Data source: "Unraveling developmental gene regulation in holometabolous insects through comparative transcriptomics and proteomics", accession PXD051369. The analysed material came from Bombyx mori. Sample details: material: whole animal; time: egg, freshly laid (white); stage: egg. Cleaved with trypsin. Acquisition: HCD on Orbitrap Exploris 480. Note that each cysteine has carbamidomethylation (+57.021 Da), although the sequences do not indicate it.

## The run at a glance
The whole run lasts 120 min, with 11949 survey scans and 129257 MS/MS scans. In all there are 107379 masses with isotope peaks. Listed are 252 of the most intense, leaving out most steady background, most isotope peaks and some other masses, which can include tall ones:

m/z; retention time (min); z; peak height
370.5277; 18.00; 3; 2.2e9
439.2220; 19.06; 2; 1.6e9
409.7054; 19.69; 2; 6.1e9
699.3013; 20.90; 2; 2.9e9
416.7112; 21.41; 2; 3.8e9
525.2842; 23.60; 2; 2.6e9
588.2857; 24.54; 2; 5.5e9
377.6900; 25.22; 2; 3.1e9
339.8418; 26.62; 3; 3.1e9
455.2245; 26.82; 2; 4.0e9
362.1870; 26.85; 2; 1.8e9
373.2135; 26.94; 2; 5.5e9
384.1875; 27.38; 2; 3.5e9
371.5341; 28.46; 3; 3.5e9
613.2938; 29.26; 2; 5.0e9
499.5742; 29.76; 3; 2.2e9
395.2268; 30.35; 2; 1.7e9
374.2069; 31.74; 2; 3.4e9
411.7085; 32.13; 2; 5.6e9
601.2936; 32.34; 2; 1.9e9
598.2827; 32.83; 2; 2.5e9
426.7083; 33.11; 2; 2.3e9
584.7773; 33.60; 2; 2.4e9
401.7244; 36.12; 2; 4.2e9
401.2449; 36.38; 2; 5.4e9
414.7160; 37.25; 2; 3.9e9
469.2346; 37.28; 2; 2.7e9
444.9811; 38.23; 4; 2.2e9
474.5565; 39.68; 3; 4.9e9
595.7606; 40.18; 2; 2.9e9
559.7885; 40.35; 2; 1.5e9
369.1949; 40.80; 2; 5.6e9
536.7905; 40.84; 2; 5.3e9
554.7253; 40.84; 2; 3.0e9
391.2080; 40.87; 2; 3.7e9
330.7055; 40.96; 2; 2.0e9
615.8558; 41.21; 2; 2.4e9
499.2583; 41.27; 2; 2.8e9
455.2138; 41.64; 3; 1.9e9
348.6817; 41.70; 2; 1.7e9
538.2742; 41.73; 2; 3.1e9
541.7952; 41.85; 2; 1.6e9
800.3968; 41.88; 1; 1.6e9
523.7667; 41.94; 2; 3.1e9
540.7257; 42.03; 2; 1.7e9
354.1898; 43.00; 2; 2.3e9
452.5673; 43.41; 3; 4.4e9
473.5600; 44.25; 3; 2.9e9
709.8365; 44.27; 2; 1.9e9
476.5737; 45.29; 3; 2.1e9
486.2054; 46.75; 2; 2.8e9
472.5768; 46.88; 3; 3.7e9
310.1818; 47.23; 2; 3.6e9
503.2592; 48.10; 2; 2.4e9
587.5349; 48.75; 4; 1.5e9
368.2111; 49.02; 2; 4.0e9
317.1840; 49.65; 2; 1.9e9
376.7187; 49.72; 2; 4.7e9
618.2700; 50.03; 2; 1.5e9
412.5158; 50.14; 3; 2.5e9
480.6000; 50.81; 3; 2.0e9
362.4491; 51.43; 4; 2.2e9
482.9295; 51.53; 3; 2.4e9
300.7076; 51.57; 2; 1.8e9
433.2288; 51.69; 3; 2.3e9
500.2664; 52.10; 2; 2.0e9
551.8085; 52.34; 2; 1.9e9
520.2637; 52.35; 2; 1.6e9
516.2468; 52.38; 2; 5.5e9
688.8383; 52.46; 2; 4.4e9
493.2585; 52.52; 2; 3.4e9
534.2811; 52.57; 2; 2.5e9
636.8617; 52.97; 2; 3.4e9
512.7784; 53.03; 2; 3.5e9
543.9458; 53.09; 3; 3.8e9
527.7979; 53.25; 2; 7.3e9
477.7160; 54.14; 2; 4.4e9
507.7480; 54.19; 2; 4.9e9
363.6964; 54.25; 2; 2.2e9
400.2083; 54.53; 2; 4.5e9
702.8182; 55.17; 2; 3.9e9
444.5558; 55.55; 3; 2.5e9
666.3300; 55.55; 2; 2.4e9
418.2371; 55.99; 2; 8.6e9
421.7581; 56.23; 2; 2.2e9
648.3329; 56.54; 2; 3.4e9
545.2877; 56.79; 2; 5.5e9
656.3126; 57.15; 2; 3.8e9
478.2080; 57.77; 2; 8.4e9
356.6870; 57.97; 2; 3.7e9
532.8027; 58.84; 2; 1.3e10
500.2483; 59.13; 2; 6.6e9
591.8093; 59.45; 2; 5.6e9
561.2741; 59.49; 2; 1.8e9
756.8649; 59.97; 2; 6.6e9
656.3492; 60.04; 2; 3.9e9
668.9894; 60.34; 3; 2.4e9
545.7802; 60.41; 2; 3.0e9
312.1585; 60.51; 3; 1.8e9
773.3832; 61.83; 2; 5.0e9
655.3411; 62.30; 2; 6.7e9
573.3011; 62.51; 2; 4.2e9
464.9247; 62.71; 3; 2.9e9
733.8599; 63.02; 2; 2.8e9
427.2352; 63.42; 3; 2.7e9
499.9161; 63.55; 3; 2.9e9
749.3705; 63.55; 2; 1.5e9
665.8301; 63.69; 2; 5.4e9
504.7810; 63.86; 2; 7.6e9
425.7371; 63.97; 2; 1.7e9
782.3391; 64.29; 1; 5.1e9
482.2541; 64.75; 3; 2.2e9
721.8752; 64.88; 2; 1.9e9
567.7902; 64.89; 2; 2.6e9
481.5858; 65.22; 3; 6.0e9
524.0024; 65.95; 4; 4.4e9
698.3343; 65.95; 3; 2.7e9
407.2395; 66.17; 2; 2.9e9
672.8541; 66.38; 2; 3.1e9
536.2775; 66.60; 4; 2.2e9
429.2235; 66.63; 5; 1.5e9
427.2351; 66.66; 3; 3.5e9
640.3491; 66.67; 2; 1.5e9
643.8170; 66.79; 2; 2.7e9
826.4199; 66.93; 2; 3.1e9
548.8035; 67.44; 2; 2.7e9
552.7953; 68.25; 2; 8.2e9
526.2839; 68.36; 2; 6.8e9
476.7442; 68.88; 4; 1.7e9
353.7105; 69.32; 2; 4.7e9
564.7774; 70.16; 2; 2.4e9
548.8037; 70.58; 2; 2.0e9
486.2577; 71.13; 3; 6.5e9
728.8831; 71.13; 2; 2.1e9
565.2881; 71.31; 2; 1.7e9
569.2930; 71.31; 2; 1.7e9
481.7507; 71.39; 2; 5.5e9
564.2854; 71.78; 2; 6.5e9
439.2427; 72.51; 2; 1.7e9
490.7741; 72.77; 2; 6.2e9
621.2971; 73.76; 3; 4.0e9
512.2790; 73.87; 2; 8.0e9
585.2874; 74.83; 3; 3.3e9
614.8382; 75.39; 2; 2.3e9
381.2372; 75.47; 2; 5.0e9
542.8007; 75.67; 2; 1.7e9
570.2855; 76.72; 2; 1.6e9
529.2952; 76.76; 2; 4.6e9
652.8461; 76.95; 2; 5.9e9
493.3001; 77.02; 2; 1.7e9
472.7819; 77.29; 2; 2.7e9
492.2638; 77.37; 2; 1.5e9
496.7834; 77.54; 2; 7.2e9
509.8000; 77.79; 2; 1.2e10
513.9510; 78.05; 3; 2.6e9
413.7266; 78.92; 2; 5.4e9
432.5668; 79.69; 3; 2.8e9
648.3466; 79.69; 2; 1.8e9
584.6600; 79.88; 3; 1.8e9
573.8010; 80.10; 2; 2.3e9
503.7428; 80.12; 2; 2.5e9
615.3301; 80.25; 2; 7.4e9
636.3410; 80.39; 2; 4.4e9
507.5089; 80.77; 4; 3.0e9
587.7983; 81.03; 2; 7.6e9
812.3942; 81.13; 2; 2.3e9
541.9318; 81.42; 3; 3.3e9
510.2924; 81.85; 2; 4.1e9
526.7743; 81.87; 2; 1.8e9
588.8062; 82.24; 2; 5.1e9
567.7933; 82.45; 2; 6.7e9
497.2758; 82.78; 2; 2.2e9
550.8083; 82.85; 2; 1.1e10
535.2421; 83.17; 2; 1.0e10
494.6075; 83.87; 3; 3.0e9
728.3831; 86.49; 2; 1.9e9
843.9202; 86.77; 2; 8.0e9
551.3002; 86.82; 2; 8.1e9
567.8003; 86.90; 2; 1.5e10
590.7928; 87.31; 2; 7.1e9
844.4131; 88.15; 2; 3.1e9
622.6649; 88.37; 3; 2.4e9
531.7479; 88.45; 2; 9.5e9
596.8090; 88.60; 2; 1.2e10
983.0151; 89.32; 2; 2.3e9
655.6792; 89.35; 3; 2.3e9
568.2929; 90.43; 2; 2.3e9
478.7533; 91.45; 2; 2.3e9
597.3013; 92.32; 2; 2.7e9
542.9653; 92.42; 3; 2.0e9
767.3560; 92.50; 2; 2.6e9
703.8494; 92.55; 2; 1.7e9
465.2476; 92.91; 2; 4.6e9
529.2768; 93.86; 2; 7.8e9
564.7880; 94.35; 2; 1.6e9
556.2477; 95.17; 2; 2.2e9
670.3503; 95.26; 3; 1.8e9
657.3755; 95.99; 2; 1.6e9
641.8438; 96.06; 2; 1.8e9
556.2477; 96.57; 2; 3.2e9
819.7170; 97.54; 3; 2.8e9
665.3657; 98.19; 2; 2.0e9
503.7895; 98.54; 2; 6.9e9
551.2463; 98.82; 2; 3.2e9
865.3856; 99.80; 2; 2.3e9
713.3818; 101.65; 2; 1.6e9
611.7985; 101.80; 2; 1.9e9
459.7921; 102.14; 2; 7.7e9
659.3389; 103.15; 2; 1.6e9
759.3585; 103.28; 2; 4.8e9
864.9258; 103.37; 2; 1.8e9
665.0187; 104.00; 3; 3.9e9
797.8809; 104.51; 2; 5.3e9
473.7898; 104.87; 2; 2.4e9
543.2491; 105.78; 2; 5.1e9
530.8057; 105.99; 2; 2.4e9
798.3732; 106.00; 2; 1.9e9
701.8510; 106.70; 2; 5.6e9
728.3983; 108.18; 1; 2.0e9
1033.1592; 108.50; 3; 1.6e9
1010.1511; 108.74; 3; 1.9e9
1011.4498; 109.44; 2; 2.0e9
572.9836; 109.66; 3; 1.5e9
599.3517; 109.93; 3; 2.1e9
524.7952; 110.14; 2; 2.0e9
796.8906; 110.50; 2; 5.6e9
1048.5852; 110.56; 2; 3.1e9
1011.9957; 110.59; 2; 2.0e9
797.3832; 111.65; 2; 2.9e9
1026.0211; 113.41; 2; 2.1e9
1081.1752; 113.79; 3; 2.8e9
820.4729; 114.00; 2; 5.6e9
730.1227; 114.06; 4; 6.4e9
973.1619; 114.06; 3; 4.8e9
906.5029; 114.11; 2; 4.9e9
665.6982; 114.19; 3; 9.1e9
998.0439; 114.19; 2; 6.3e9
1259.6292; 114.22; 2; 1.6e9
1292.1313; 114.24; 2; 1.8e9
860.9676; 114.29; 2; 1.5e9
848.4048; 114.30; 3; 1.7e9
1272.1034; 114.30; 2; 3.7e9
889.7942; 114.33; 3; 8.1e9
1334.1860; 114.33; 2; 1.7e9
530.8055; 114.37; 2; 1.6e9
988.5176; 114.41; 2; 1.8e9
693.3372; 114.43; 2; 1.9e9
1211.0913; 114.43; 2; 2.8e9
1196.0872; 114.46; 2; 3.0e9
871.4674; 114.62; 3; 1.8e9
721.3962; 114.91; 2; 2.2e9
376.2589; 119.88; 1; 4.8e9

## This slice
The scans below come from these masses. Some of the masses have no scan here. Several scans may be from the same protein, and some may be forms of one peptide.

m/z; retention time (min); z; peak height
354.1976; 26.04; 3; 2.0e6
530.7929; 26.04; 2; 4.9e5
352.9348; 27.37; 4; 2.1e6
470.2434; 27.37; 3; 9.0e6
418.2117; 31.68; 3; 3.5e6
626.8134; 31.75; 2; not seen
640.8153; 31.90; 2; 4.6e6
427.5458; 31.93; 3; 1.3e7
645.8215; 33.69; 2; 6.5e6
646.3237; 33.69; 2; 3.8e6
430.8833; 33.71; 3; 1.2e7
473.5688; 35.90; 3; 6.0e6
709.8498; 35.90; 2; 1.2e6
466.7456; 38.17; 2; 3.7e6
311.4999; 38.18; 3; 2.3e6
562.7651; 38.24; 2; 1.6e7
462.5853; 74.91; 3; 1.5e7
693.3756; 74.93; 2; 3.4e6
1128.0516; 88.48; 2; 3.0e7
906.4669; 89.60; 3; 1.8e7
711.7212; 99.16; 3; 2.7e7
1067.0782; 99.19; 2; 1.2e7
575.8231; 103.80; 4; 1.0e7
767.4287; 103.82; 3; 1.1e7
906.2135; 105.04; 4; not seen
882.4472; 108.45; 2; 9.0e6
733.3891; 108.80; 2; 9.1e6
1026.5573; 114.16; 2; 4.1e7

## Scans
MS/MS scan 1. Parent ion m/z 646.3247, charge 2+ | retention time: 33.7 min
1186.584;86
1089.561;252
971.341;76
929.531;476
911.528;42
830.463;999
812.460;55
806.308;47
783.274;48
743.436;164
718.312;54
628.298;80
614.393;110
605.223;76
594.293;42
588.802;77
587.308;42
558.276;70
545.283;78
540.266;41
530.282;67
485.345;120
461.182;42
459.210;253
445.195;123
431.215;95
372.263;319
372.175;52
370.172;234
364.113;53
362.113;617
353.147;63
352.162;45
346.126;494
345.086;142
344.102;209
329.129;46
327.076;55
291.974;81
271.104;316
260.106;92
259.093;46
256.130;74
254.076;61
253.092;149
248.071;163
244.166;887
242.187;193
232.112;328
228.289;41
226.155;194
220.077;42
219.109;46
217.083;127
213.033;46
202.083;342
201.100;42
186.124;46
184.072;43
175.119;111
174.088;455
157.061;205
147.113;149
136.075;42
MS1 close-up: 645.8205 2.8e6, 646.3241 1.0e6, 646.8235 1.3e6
Call: NSCVSEEIKPK selected as M+1
Assignment confidence: 99%
From: Protein SGT1 homolog (101742272, A0A8R2AQA2)
Assigned peaks:
y1	147.113
y2	244.166
y3	372.263
y4	485.345
y5	614.393
y6	743.436
y7	830.463
y8	929.531
y9	1089.561
y9++	545.283
y10++	588.802
b2	202.083
b3	362.113
b4	461.182
y2-H2O	226.155
y7-H2O	812.460
y8-H2O	911.528
b2-H2O	184.072
b3-H2O	344.102
b3-NH3	345.086
a2	174.088
int SE	217.083
int SC-CO	220.077
int CV-CO	232.112
int IK	242.187
int SC	248.071
int EE	259.093
int CV	260.106
int SEE	346.126
int EEI	372.175
int VSEE	445.195
int SEEI	459.210

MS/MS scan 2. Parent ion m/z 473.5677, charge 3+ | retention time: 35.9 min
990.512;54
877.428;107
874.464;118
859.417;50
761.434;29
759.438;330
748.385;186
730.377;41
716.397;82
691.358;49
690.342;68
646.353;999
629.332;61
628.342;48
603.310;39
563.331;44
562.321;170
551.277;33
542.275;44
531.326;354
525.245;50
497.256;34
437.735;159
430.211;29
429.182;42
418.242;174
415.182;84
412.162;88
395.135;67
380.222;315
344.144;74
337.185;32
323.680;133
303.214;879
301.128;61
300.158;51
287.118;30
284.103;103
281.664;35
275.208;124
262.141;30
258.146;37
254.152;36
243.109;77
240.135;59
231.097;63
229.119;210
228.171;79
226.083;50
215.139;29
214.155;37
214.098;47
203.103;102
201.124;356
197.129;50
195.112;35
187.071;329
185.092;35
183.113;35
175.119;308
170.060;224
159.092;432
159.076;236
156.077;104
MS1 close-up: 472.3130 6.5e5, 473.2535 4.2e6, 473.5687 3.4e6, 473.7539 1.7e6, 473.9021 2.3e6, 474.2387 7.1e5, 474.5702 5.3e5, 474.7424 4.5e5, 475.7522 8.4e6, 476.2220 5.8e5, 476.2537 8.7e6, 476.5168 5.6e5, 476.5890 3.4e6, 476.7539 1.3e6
Call: WNQLEGEGTEKK
Assignment confidence: 99%
From: Protein SGT1 homolog (101742272, A0A8R2AQA2)
Assigned peaks:
y2	275.208
y5	562.321
y5++	281.664
y6	691.358
y7	748.385
y8	877.428
y9	990.512
b2	301.128
b4	542.275
y7-H2O	730.377
y8-H2O	859.417
y8-H2O++	430.211
y10-NH3++	551.277
b2-NH3	284.103
b3-NH3	412.162
b4-NH3	525.245
int LEG	300.158
imm W	159.092

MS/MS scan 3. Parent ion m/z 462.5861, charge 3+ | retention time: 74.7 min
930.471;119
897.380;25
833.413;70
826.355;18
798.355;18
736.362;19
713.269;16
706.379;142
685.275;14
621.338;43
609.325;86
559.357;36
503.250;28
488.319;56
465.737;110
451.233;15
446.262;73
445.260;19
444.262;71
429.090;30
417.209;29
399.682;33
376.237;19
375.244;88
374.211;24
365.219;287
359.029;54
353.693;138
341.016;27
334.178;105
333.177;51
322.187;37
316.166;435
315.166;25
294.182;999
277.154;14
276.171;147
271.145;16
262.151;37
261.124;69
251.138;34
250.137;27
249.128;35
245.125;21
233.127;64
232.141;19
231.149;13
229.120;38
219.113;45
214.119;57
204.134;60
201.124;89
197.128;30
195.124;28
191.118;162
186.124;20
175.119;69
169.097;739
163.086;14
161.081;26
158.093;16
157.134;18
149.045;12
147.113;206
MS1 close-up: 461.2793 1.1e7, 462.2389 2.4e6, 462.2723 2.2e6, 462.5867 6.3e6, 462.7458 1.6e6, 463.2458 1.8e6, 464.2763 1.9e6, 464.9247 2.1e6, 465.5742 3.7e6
Call: VEVKPPDGLEFR
Assignment confidence: 90%
From: Protein SGT1 homolog (101742272, A0A8R2AQA2)
Assigned peaks:
y1	175.119
y2	322.187
y3	451.233
y5	621.338
y6	736.362
y7	833.413
y7++	417.209
y8	930.471
y8++	465.737
b2	229.120
y1-NH3	158.093
b7-H2O++	374.211
a2	201.124

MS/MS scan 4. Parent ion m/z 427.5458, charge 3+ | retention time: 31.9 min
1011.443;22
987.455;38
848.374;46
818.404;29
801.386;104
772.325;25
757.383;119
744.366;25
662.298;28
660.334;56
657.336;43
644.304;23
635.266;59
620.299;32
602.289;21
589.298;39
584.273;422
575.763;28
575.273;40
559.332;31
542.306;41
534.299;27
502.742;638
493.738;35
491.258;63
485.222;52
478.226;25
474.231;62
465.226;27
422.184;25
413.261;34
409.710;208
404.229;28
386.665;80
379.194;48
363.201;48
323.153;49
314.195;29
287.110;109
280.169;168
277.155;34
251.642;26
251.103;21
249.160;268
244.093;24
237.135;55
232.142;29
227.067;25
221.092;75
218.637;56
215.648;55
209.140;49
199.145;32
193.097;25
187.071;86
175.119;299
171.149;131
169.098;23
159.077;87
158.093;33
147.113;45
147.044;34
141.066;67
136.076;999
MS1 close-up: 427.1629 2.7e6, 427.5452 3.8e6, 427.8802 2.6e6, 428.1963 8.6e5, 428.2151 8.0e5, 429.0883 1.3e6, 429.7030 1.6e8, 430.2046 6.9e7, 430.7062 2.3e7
Call: IYGEGSDEVRR
Assignment confidence: 99%
From: Protein SGT1 homolog (101742272, A0A8R2AQA2)
Assigned peaks:
y1	175.119
y3++	215.648
y4	559.332
y4++	280.169
y7	818.404
y7++	409.710
y8++	474.231
y9++	502.742
y10++	584.273
b2	277.155
y1-NH3	158.093
y2-NH3	314.195
y3-NH3	413.261
y4-NH3	542.306
y5-NH3	657.336
y6-NH3	744.366
y7-NH3	801.386
y8-H2O++	465.226
y9-NH3	987.455
y9-H2O++	493.738
y10-H2O++	575.273
y10-NH3++	575.763
a2	249.160
int GE-CO	159.077
int GE	187.071
int YG-CO	193.097
int YG	221.092
int GEG	244.093
imm Y	136.076

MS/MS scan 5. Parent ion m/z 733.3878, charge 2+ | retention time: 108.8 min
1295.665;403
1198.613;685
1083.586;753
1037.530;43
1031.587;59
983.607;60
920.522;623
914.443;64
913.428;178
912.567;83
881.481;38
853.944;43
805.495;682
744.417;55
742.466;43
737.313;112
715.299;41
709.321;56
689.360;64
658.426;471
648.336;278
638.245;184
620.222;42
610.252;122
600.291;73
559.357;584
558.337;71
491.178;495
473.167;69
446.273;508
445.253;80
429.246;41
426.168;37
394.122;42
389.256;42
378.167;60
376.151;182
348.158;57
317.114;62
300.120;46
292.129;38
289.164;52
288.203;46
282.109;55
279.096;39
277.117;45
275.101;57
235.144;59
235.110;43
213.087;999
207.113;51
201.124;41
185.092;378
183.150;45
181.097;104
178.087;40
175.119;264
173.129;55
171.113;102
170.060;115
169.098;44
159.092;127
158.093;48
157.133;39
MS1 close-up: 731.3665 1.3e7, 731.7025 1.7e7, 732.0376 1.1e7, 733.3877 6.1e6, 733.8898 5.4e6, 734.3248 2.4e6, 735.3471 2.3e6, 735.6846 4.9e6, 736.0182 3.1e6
Call: GIPDYDFVIGTLR
Assignment confidence: 99%
From: Ubiquitin fusion degradation protein 1 homolog (A0A8R2AJ23)
Assigned peaks:
y1	175.119
y2	288.203
y4	446.273
y5	559.357
y6	658.426
y7	805.495
y8	920.522
y9	1083.586
y10	1198.613
y11	1295.665
y11++	648.336
b2	171.113
y1-NH3	158.093
y4-NH3	429.246
int PD-CO	185.092
int PD	213.087
int DY	279.096
int PDY	376.151
int DYD	394.122
int YDF	426.168
int PDYD	491.178
int PDYDF	638.245
int PDYDFV	737.313

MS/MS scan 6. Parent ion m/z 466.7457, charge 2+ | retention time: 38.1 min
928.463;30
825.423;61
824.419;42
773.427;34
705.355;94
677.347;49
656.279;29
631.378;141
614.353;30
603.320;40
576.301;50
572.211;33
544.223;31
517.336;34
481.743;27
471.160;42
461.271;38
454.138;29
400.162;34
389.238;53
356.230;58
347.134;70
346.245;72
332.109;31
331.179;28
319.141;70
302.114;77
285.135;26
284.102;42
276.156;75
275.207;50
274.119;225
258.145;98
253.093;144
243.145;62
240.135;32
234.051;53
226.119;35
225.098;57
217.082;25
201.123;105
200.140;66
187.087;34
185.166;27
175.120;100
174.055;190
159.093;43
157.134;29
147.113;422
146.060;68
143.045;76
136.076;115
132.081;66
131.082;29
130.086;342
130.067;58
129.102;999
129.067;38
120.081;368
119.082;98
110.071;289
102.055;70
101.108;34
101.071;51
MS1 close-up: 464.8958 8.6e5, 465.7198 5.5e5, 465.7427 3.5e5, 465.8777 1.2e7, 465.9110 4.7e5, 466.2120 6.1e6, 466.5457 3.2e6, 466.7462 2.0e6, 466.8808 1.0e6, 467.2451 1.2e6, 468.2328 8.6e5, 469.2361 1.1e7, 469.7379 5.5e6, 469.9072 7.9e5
Call: DWNKIEK
Assignment confidence: 99%
From: Protein SGT1 homolog (101742272, A0A8R2AQA2)
Assigned peaks:
y1	147.113
y2	276.156
y3	389.238
y4	517.336
y5	631.378
b2	302.114
y1-H2O	129.102
y1-NH3	130.086
y2-H2O	258.145
y5-NH3	614.353
b2-H2O	284.102
a2	274.119
int NKI	356.230
imm K	101.108
imm E	102.055
imm W	159.093

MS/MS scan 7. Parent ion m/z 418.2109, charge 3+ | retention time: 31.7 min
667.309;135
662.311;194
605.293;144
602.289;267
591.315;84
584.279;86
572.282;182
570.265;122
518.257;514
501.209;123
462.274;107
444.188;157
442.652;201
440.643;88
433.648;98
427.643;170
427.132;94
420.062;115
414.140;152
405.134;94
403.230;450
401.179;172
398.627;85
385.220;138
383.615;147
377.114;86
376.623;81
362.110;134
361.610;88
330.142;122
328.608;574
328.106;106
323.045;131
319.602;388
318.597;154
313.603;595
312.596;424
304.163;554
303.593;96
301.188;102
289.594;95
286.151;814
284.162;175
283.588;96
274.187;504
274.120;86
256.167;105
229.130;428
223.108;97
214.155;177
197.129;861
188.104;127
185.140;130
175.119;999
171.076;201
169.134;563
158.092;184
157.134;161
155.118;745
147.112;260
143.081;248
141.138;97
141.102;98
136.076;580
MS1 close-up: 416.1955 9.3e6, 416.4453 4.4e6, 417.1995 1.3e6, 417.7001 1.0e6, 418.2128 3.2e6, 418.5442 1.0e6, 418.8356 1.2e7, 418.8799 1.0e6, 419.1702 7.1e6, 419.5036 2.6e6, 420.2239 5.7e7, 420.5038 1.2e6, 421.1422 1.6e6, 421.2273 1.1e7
Call: KIYGEGSDEVR
Assignment confidence: 99%
From: Protein SGT1 homolog (101742272, A0A8R2AQA2)
Assigned peaks:
y1	175.119
y2	274.187
y3	403.230
y4	518.257
y5	605.293
y6	662.311
b4	462.274
b5	591.315
y1-NH3	158.092
y3-H2O	385.220
imm Y	136.076

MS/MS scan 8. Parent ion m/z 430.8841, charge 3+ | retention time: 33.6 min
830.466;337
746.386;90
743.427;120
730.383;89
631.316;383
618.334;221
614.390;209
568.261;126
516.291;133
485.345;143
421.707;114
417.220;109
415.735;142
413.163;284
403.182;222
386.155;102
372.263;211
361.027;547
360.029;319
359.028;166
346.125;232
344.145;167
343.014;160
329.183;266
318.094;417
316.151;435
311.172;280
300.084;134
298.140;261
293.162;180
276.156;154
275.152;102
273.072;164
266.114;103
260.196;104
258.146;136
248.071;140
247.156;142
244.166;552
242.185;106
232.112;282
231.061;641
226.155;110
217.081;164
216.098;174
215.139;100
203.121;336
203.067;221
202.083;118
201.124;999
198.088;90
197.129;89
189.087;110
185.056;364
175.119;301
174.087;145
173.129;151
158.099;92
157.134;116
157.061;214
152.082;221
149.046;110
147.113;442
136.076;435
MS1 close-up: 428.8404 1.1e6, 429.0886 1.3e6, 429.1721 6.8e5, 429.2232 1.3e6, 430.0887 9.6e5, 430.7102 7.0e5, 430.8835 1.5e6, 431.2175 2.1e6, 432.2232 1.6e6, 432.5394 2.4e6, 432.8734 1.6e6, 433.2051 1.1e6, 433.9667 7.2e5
Call: NSCVSEEIKPK
Assignment confidence: 99%
From: Protein SGT1 homolog (101742272, A0A8R2AQA2)
Assigned peaks:
y1	147.113
y2	244.166
y3	372.263
y4	485.345
y5	614.390
y6	743.427
y7	830.466
y7++	415.735
b2	202.083
y2-H2O	226.155
b2-NH3	185.056
a2	174.087
Probably mixed in: MVDVGGQR, 2+, precursor 431.22. Ions: y1 175.119, y4 417.220, y5 516.291, y6 631.316, y7 730.383

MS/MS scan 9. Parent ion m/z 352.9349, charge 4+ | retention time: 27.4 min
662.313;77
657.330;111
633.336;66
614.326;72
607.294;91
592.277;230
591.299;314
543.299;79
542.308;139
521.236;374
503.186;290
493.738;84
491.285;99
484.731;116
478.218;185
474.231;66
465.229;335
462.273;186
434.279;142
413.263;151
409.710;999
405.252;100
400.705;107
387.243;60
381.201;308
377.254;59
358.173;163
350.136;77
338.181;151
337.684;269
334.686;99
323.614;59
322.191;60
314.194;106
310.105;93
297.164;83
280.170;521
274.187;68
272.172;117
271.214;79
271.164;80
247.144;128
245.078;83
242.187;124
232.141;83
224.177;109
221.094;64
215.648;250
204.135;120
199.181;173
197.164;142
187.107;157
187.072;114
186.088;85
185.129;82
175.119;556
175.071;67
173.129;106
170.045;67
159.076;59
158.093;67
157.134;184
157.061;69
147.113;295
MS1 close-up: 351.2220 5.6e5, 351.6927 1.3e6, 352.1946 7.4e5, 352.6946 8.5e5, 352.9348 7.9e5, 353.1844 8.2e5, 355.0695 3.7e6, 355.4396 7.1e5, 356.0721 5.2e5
Compared with scan 4, the neutral mass is about 128.09 Da heavier. Recurring here: that scan's y1, y3++, y4++, y7++ and y8++. Shifted by that mass: scan 4's b2 to 405.252 (b3 here).
Call: KIYGEGSDEVRR
Assignment confidence: 99%
From: Protein SGT1 homolog (101742272, A0A8R2AQA2)
Assigned peaks:
y1	175.119
y3++	215.648
y4++	280.170
y5++	337.684
y6++	381.201
y7++	409.710
y8++	474.231
b2	242.187
b3	405.252
b4	462.273
y1-NH3	158.093
y2-NH3	314.194
y3-NH3	413.263
y4-NH3	542.308
y4-H2O++	271.164
y5-NH3	657.330
y7-H2O++	400.705
y8-H2O++	465.229
y9-H2O++	493.738
b2-H2O	224.177
b3-H2O	387.243
a3	377.254
a4	434.279
int GE-CO	159.076
int GE	187.072
int YG	221.094
int DE	245.078
int YGE	350.136

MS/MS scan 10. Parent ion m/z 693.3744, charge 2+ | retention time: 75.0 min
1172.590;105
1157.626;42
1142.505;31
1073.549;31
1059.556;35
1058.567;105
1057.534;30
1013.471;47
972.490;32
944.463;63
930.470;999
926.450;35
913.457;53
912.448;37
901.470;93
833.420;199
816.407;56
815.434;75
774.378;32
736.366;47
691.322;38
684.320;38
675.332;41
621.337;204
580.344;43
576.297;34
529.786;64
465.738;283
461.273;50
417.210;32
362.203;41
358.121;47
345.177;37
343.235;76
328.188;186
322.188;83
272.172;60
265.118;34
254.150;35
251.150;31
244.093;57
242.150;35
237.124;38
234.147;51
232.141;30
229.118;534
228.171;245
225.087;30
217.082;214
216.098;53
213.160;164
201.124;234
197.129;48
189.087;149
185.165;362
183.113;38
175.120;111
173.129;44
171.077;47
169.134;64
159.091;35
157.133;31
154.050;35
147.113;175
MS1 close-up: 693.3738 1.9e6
The same neutral mass as scan 3, in a different charge state and at about the same time. Recurring here: scan 3's y1, y2, y5, y6, y7, y7++, y8 and y8++.
Call: VEVKPPDGLEFR
Assignment confidence: 99%
From: Protein SGT1 homolog (101742272, A0A8R2AQA2)
Assigned peaks:
y1	175.120
y2	322.188
y5	621.337
y6	736.366
y7	833.420
y7++	417.210
y8	930.470
y8++	465.738
y9	1058.567
y9++	529.786
y10	1157.626
b2	229.118
b3	328.188
a2	201.124
int VK	228.171

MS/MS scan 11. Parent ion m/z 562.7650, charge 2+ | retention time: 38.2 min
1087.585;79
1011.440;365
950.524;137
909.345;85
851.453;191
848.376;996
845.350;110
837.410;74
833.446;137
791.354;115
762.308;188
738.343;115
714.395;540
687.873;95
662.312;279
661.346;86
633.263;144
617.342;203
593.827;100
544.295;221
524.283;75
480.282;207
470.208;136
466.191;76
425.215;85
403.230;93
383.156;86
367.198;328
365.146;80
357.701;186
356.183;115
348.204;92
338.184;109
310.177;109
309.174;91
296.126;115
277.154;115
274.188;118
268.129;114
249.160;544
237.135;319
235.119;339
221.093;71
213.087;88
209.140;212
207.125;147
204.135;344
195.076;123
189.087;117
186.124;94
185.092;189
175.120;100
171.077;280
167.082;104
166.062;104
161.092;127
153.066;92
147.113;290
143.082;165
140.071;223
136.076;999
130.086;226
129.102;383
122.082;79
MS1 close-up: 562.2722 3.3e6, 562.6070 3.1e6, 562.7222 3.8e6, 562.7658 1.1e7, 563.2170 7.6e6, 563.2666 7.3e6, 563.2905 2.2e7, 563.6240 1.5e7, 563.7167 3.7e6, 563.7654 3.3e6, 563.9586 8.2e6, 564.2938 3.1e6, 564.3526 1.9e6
Against scan 7, this peptide measures about 128.10 Da lighter. Shared peaks include that scan's y1, y2, y3 and y6.
Call: IYGEGSDEVR
Assignment confidence: 99%
From: Protein SGT1 homolog (101742272, A0A8R2AQA2)
Assigned peaks:
y1	175.120
y2	274.188
y3	403.230
y6	662.312
y7	791.354
y8	848.376
y9	1011.440
b2	277.154
a2	249.160
imm Y	136.076

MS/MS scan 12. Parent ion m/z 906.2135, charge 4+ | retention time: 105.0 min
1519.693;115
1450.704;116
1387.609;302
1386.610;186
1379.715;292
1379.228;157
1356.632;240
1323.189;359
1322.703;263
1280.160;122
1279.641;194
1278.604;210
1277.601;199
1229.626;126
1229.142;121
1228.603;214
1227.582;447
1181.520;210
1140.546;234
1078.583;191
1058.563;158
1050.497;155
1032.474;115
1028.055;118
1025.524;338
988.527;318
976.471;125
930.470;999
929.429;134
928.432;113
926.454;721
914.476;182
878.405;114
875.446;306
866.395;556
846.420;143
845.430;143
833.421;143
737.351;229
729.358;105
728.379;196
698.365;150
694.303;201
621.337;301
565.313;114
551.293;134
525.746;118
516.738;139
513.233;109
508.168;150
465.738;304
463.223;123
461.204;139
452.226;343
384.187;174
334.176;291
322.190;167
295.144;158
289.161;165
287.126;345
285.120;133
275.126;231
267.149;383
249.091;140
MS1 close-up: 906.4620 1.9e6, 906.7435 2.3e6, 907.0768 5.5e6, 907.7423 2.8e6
Call: SFVESGGTVLSTNWTQVAQDKVEVKPPDGLEFR selected as M+1
Assignment confidence: 75%
Not ruled out: SFVESGGTVLSTN[Deamidated]WTQVAQDKVEVKPPDGLEFR (15%)
The extra dalton could be deamidation or an isotope peak.
From: Protein SGT1 homolog (101742272, A0A8R2AQA2)
Assigned peaks for the first candidate:
y2	322.190
y5	621.337
y7	833.421
y8	930.470
y8++	465.738
y9	1058.563
y16++	914.476
y18++	1028.055
y19++	1078.583
y23++	1322.703
y24++	1379.228
b3	334.176
b4	463.223
b13	1279.641
b9-H2O	846.420

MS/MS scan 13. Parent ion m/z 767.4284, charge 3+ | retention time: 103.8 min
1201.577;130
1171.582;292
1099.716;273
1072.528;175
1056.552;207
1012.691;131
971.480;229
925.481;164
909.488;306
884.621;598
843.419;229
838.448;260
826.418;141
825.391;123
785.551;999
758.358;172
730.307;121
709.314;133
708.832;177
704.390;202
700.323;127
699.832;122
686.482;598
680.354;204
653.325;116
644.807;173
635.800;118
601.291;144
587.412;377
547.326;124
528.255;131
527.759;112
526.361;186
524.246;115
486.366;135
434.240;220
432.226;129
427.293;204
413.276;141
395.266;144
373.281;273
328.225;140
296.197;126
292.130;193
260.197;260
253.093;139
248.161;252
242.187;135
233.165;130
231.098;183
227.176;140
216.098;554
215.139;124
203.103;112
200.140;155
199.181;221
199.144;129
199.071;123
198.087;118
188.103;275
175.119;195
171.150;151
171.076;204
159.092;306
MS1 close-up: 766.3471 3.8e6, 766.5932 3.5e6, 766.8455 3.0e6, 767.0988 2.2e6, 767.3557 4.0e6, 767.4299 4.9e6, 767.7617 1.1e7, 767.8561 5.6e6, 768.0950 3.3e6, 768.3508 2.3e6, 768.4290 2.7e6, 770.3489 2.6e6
Call: IKHDWYQTESQVVVTILIK
Assignment confidence: 99%
From: Protein SGT1 homolog (101742272, A0A8R2AQA2)
Assigned peaks:
y2	260.197
y3	373.281
y4	486.366
y5	587.412
y6	686.482
y7	785.551
y8	884.621
y9	1012.691
y10	1099.716
b2	242.187
b5	680.354
b6	843.419
b7	971.480
b8	1072.528
b9	1201.577
b9++	601.291
b10++	644.807
b11++	708.832
b12++	758.358
b8-H2O++	527.759
b8-NH3++	528.255
b10-H2O++	635.800
b11-H2O++	699.832
b11-NH3++	700.323
int VV-CO	171.150
int VV	199.144
int IL-CO	199.181
int TE-CO	203.103
int TI	215.139
int IL	227.176
int TE	231.098
int HD	253.093
int YQ	292.130
int TIL	328.225
int VVTI	413.276
int VTIL	427.293
imm W	159.092
Probably mixed in: NTM[Oxidation]DFAYQLWTK, 2+, precursor 767.36. Ions: b2 216.098, y2 248.161, y3 434.240, y4 547.326, y6 838.448, y7 909.488, y8 1056.552, y9 1171.582

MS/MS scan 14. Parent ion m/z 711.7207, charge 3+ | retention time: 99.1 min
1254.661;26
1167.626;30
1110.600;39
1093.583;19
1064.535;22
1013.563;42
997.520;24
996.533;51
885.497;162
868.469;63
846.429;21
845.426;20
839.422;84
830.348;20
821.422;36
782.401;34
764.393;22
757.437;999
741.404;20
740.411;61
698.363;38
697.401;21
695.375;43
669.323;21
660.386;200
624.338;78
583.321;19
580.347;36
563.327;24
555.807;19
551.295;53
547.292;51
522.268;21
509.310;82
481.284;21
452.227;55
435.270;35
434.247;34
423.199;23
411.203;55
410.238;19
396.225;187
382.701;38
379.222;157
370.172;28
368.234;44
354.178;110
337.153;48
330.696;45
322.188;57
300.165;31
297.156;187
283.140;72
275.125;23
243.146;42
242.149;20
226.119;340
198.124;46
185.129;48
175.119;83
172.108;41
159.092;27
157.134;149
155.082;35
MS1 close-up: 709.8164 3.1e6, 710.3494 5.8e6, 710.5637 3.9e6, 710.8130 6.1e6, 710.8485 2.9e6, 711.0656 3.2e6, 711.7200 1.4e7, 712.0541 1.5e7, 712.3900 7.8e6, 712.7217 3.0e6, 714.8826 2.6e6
Call: AIPQAVIDASGPQQPPQLFR
Assignment confidence: 99%
From: Protein SGT1 homolog (101742272, A0A8R2AQA2)
Assigned peaks:
y1	175.119
y2	322.188
y3	435.270
y4	563.327
y5	660.386
y5++	330.696
y6	757.437
y6++	379.222
y7	885.497
y8	1013.563
y9	1110.600
y9++	555.807
y10	1167.626
y11	1254.661
b2	185.129
b4	410.238
b5	481.284
b6	580.347
y6-NH3	740.411
y7-NH3	868.469
y8-NH3	996.533
y9-NH3	1093.583
y9-NH3++	547.292
a2	157.134
int GP	155.082
int PQ-CO	198.124
int PQ	226.119
int QL	242.149
int GPQ	283.140
int PQA	297.156
int PQQ	354.178
int SGPQ	370.172
int PQAV	396.225
int PQAVI	509.310
int PPQLF	583.321
int PQAVID	624.338

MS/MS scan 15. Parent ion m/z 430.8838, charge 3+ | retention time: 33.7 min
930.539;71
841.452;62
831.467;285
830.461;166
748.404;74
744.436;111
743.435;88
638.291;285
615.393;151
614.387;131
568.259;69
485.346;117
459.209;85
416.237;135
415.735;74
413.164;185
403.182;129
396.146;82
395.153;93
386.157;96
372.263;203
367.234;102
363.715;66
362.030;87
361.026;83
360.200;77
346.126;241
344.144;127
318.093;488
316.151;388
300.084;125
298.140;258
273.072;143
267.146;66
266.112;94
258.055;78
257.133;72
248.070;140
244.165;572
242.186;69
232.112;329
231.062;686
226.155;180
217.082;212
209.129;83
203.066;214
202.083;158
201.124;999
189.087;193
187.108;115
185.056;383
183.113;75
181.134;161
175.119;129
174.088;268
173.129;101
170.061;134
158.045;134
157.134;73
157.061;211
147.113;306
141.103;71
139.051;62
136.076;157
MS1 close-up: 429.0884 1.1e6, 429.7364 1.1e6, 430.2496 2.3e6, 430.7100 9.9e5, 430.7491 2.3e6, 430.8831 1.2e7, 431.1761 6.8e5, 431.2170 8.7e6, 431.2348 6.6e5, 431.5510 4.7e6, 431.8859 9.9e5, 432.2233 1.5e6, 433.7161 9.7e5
Same precursor as scan 8 and at about the same time. Shared peaks include that scan's y1, y2, y3, y4, y5, y6, y7 and y7++.
Call: NSCVSEEIKPK
Assignment confidence: 99%
From: Protein SGT1 homolog (101742272, A0A8R2AQA2)
Assigned peaks:
y1	147.113
y2	244.165
y3	372.263
y4	485.346
y5	614.387
y6	743.435
y7	830.461
y7++	415.735
b2	202.083
y2-H2O	226.155
b2-NH3	185.056
a2	174.088
int VSE-H2O	298.140
int VSE	316.151
int SEE	346.126
int SEEI	459.209

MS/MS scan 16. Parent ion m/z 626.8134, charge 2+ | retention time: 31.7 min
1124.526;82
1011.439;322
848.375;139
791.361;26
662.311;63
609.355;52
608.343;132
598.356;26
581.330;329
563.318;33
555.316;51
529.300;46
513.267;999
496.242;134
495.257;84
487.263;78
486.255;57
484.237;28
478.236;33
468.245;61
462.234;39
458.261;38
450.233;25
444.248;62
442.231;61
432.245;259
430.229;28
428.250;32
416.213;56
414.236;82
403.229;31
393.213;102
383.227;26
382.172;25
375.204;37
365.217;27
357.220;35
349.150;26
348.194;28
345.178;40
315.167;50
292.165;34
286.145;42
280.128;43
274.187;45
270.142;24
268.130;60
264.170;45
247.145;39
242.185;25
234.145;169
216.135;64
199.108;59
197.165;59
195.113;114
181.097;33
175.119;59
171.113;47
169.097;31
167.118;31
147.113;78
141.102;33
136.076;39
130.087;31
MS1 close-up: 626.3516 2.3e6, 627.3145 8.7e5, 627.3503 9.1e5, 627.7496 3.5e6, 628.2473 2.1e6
The same neutral mass as scan 7, in a different charge state and at about the same time. Shared peaks include that scan's y1, y2, y3 and y6.
Call: KIYGEGSDEVR
Assignment confidence: 99%
From: Protein SGT1 homolog (101742272, A0A8R2AQA2)
Assigned peaks:
y1	175.119
y2	274.187
y3	403.229
y6	662.311
y7	791.361
y8	848.375
y9	1011.439
y10	1124.526
b2	242.185
imm Y	136.076

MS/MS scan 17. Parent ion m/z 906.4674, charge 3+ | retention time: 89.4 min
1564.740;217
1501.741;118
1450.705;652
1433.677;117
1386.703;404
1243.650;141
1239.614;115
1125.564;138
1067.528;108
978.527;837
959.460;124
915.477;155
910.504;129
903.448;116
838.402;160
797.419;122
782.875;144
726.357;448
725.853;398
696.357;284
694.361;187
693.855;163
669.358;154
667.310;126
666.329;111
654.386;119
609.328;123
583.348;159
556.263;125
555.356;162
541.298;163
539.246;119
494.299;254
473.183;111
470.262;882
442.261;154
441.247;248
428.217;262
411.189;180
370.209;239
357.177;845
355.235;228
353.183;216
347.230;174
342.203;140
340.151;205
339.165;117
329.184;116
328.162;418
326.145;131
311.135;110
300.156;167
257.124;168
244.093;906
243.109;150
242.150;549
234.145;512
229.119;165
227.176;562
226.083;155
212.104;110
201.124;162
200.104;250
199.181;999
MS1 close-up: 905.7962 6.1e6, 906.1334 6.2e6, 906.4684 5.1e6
Call: unassigned

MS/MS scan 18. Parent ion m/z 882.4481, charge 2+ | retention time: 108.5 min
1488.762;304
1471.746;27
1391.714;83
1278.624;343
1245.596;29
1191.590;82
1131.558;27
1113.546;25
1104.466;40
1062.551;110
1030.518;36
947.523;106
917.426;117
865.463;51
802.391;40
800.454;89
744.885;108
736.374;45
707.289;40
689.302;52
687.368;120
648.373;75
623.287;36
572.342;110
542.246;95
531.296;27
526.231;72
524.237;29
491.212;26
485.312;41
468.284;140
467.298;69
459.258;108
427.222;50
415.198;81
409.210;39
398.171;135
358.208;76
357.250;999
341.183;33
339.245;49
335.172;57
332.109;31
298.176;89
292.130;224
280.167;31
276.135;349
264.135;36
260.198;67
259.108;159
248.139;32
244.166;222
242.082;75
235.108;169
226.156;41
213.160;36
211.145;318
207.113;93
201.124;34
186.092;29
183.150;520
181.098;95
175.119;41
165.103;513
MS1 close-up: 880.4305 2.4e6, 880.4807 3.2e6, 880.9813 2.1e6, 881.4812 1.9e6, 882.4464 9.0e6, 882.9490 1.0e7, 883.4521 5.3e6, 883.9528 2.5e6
Call: FQPLSEDFLDITNPK
Assignment confidence: 99%
From: Ubiquitin fusion degradation protein 1 homolog (A0A8R2AJ23)
Assigned peaks:
y2	244.166
y3	358.208
y4	459.258
y5	572.342
y6	687.368
y7	800.454
y8	947.523
y9	1062.551
y10	1191.590
y11	1278.624
y12	1391.714
y13	1488.762
y13++	744.885
b2	276.135
y2-H2O	226.156
y3-NH3	341.183
y13-NH3	1471.746
y13-NH3++	736.374
b2-NH3	259.108
a2	248.139
int PLS-H2O	280.167
int PLS	298.176
int SED	332.109
int PLSE	427.222
int DFLD	491.212
int PLSED	542.246

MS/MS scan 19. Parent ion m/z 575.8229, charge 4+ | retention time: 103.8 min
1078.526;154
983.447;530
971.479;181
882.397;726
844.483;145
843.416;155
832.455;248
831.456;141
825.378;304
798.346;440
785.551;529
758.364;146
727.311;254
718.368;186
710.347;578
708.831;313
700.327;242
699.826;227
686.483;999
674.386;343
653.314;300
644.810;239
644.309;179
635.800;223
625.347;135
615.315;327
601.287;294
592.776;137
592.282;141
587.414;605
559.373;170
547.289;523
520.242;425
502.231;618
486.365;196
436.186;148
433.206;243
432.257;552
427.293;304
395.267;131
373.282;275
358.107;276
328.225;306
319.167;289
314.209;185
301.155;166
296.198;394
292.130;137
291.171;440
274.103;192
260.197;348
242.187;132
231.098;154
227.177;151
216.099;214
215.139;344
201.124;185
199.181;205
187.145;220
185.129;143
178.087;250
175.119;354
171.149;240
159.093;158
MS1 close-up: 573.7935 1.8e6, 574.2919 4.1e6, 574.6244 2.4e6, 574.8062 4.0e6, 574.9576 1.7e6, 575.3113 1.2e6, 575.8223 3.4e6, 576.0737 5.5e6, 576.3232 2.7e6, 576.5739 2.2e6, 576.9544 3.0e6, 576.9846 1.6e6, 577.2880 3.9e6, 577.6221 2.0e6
The same neutral mass as scan 13, at another charge and at about the same time. Shared peaks include that scan's b11++, b12++, y2, y3, y4, y5, y6 and y7.
Call: IKHDWYQTESQVVVTILIK
Assignment confidence: 99%
From: Protein SGT1 homolog (101742272, A0A8R2AQA2)
Assigned peaks:
y2	260.197
y3	373.282
y3++	187.145
y4	486.365
y5	587.414
y6	686.483
y7	785.551
b2	242.187
b6	843.416
b7	971.479
b9++	601.287
b11++	708.831
b12++	758.364
b9-H2O++	592.282
b9-NH3++	592.776
b10-H2O++	635.800
b11-H2O++	699.826
int VTI-H2O	296.198
int VTI	314.209
int TIL	328.225
int VTIL	427.293
imm W	159.093
b11-H2O++ iso1	700.327

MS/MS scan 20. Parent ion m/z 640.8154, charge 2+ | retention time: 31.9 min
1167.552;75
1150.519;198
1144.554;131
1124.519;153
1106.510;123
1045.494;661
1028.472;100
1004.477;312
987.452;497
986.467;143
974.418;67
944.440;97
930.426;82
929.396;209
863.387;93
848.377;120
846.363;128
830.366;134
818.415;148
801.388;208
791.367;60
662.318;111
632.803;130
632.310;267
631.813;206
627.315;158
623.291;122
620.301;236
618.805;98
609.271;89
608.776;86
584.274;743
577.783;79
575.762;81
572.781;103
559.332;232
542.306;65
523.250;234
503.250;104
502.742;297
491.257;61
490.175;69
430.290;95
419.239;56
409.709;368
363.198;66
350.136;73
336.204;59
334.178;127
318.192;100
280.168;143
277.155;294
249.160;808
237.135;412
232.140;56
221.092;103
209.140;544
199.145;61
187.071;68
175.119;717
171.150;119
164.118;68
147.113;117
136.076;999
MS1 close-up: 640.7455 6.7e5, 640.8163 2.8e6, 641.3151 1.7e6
Same neutral mass as scan 4, at another charge and at about the same time. Recurring here: that scan's b2, y1, y4, y7, y7++, y9++ and y10++.
Call: IYGEGSDEVRR
Assignment confidence: 99%
From: Protein SGT1 homolog (101742272, A0A8R2AQA2)
Assigned peaks:
y1	175.119
y3	430.290
y4	559.332
y7	818.415
y7++	409.709
y9	1004.477
y9++	502.742
y10++	584.274
b2	277.155
b3	334.178
b10	1106.510
y4-NH3	542.306
y7-NH3	801.388
y8-NH3	930.426
y9-H2O	986.467
y9-NH3	987.452
y10-NH3	1150.519
y10-NH3++	575.762
a2	249.160
precursor-H2O++	631.813
int GE	187.071
int YG	221.092
int YGE	350.136
imm Y	136.076
precursor-H2O++ iso1	632.310

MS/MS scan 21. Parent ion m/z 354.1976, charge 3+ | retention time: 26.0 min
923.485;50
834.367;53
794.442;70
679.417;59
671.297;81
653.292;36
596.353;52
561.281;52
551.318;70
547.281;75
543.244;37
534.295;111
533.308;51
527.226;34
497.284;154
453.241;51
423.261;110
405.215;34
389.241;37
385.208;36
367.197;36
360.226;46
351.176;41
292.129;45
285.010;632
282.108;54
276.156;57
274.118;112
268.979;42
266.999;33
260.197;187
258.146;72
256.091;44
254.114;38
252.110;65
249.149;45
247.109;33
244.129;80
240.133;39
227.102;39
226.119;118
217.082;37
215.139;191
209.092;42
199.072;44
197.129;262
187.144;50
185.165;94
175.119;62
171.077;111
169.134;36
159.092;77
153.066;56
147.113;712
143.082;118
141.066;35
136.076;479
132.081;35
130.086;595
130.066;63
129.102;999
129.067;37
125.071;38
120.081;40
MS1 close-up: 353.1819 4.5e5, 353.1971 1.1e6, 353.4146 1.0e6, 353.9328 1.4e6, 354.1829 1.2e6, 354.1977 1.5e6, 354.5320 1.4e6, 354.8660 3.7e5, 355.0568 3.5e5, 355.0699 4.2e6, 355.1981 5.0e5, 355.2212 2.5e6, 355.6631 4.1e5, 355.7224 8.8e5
Relative to scan 6, the neutral mass is about 128.09 Da heavier. Recurring here: that scan's y1, y2 and y3.
Call: KDWNKIEK
Assignment confidence: 98%
From: Protein SGT1 homolog (101742272, A0A8R2AQA2)
Assigned peaks:
y1	147.113
y2	276.156
y3	389.241
b2	244.129
y1-H2O	129.102
y1-NH3	130.086
y2-H2O	258.146
y2-NH3++	130.066
b2-H2O	226.119
b2-NH3	227.102
b4-NH3	527.226
imm W	159.092

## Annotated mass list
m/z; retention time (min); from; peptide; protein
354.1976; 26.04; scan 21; KDWNKIEK; Protein SGT1 homolog (A0A8R2AQA2)
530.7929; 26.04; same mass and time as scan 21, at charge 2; KDWNKIEK; Protein SGT1 homolog (A0A8R2AQA2)
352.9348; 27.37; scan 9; KIYGEGSDEVRR; Protein SGT1 homolog (A0A8R2AQA2)
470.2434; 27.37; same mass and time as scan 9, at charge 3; KIYGEGSDEVRR; Protein SGT1 homolog (A0A8R2AQA2)
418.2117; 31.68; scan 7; KIYGEGSDEVR; Protein SGT1 homolog (A0A8R2AQA2)
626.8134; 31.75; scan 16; KIYGEGSDEVR; Protein SGT1 homolog (A0A8R2AQA2)
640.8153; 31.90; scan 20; IYGEGSDEVRR; Protein SGT1 homolog (A0A8R2AQA2)
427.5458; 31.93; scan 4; IYGEGSDEVRR; Protein SGT1 homolog (A0A8R2AQA2)
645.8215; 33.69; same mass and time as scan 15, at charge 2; NSCVSEEIKPK; Protein SGT1 homolog (A0A8R2AQA2)
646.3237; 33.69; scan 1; NSCVSEEIKPK selected as M+1; Protein SGT1 homolog (A0A8R2AQA2)
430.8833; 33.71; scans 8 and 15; NSCVSEEIKPK; Protein SGT1 homolog (A0A8R2AQA2)
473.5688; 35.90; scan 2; WNQLEGEGTEKK; Protein SGT1 homolog (A0A8R2AQA2)
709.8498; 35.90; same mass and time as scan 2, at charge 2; WNQLEGEGTEKK; Protein SGT1 homolog (A0A8R2AQA2)
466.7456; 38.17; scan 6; DWNKIEK; Protein SGT1 homolog (A0A8R2AQA2)
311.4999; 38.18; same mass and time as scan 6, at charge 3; DWNKIEK; Protein SGT1 homolog (A0A8R2AQA2)
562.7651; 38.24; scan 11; IYGEGSDEVR; Protein SGT1 homolog (A0A8R2AQA2)
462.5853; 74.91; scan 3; VEVKPPDGLEFR; Protein SGT1 homolog (A0A8R2AQA2)
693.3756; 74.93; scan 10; VEVKPPDGLEFR; Protein SGT1 homolog (A0A8R2AQA2)
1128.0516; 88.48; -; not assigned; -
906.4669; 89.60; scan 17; not assigned; -
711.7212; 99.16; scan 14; AIPQAVIDASGPQQPPQLFR; Protein SGT1 homolog (A0A8R2AQA2)
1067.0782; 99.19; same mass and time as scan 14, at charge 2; AIPQAVIDASGPQQPPQLFR; Protein SGT1 homolog (A0A8R2AQA2)
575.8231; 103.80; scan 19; IKHDWYQTESQVVVTILIK; Protein SGT1 homolog (A0A8R2AQA2)
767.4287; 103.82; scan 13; IKHDWYQTESQVVVTILIK; Protein SGT1 homolog (A0A8R2AQA2)
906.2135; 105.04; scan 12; SFVESGGTVLSTNWTQVAQDKVEVKPPDGLEFR selected as M+1 (uncertain); Protein SGT1 homolog (A0A8R2AQA2)
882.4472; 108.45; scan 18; FQPLSEDFLDITNPK; Ubiquitin fusion degradation protein 1 homolog (A0A8R2AJ23)
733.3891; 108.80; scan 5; GIPDYDFVIGTLR; Ubiquitin fusion degradation protein 1 homolog (A0A8R2AJ23)
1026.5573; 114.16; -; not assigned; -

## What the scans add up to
- Scans 1, 2, 3, 4, 6, 7, 8, 9, 10, 11, 12, 13, 14, 15, 16, 19, 20 and 21: 12 peptides of Protein SGT1 homolog (101742272, A0A8R2AQA2). These scans cover residues 7-36, 101-112, 115-142, 165-176 and 181-213 of its 217 residues.
- Scans 5 and 18: 2 peptides of Ubiquitin fusion degradation protein 1 homolog (A0A8R2AJ23). These scans cover residues 121-135 and 261-273 of its 310 residues.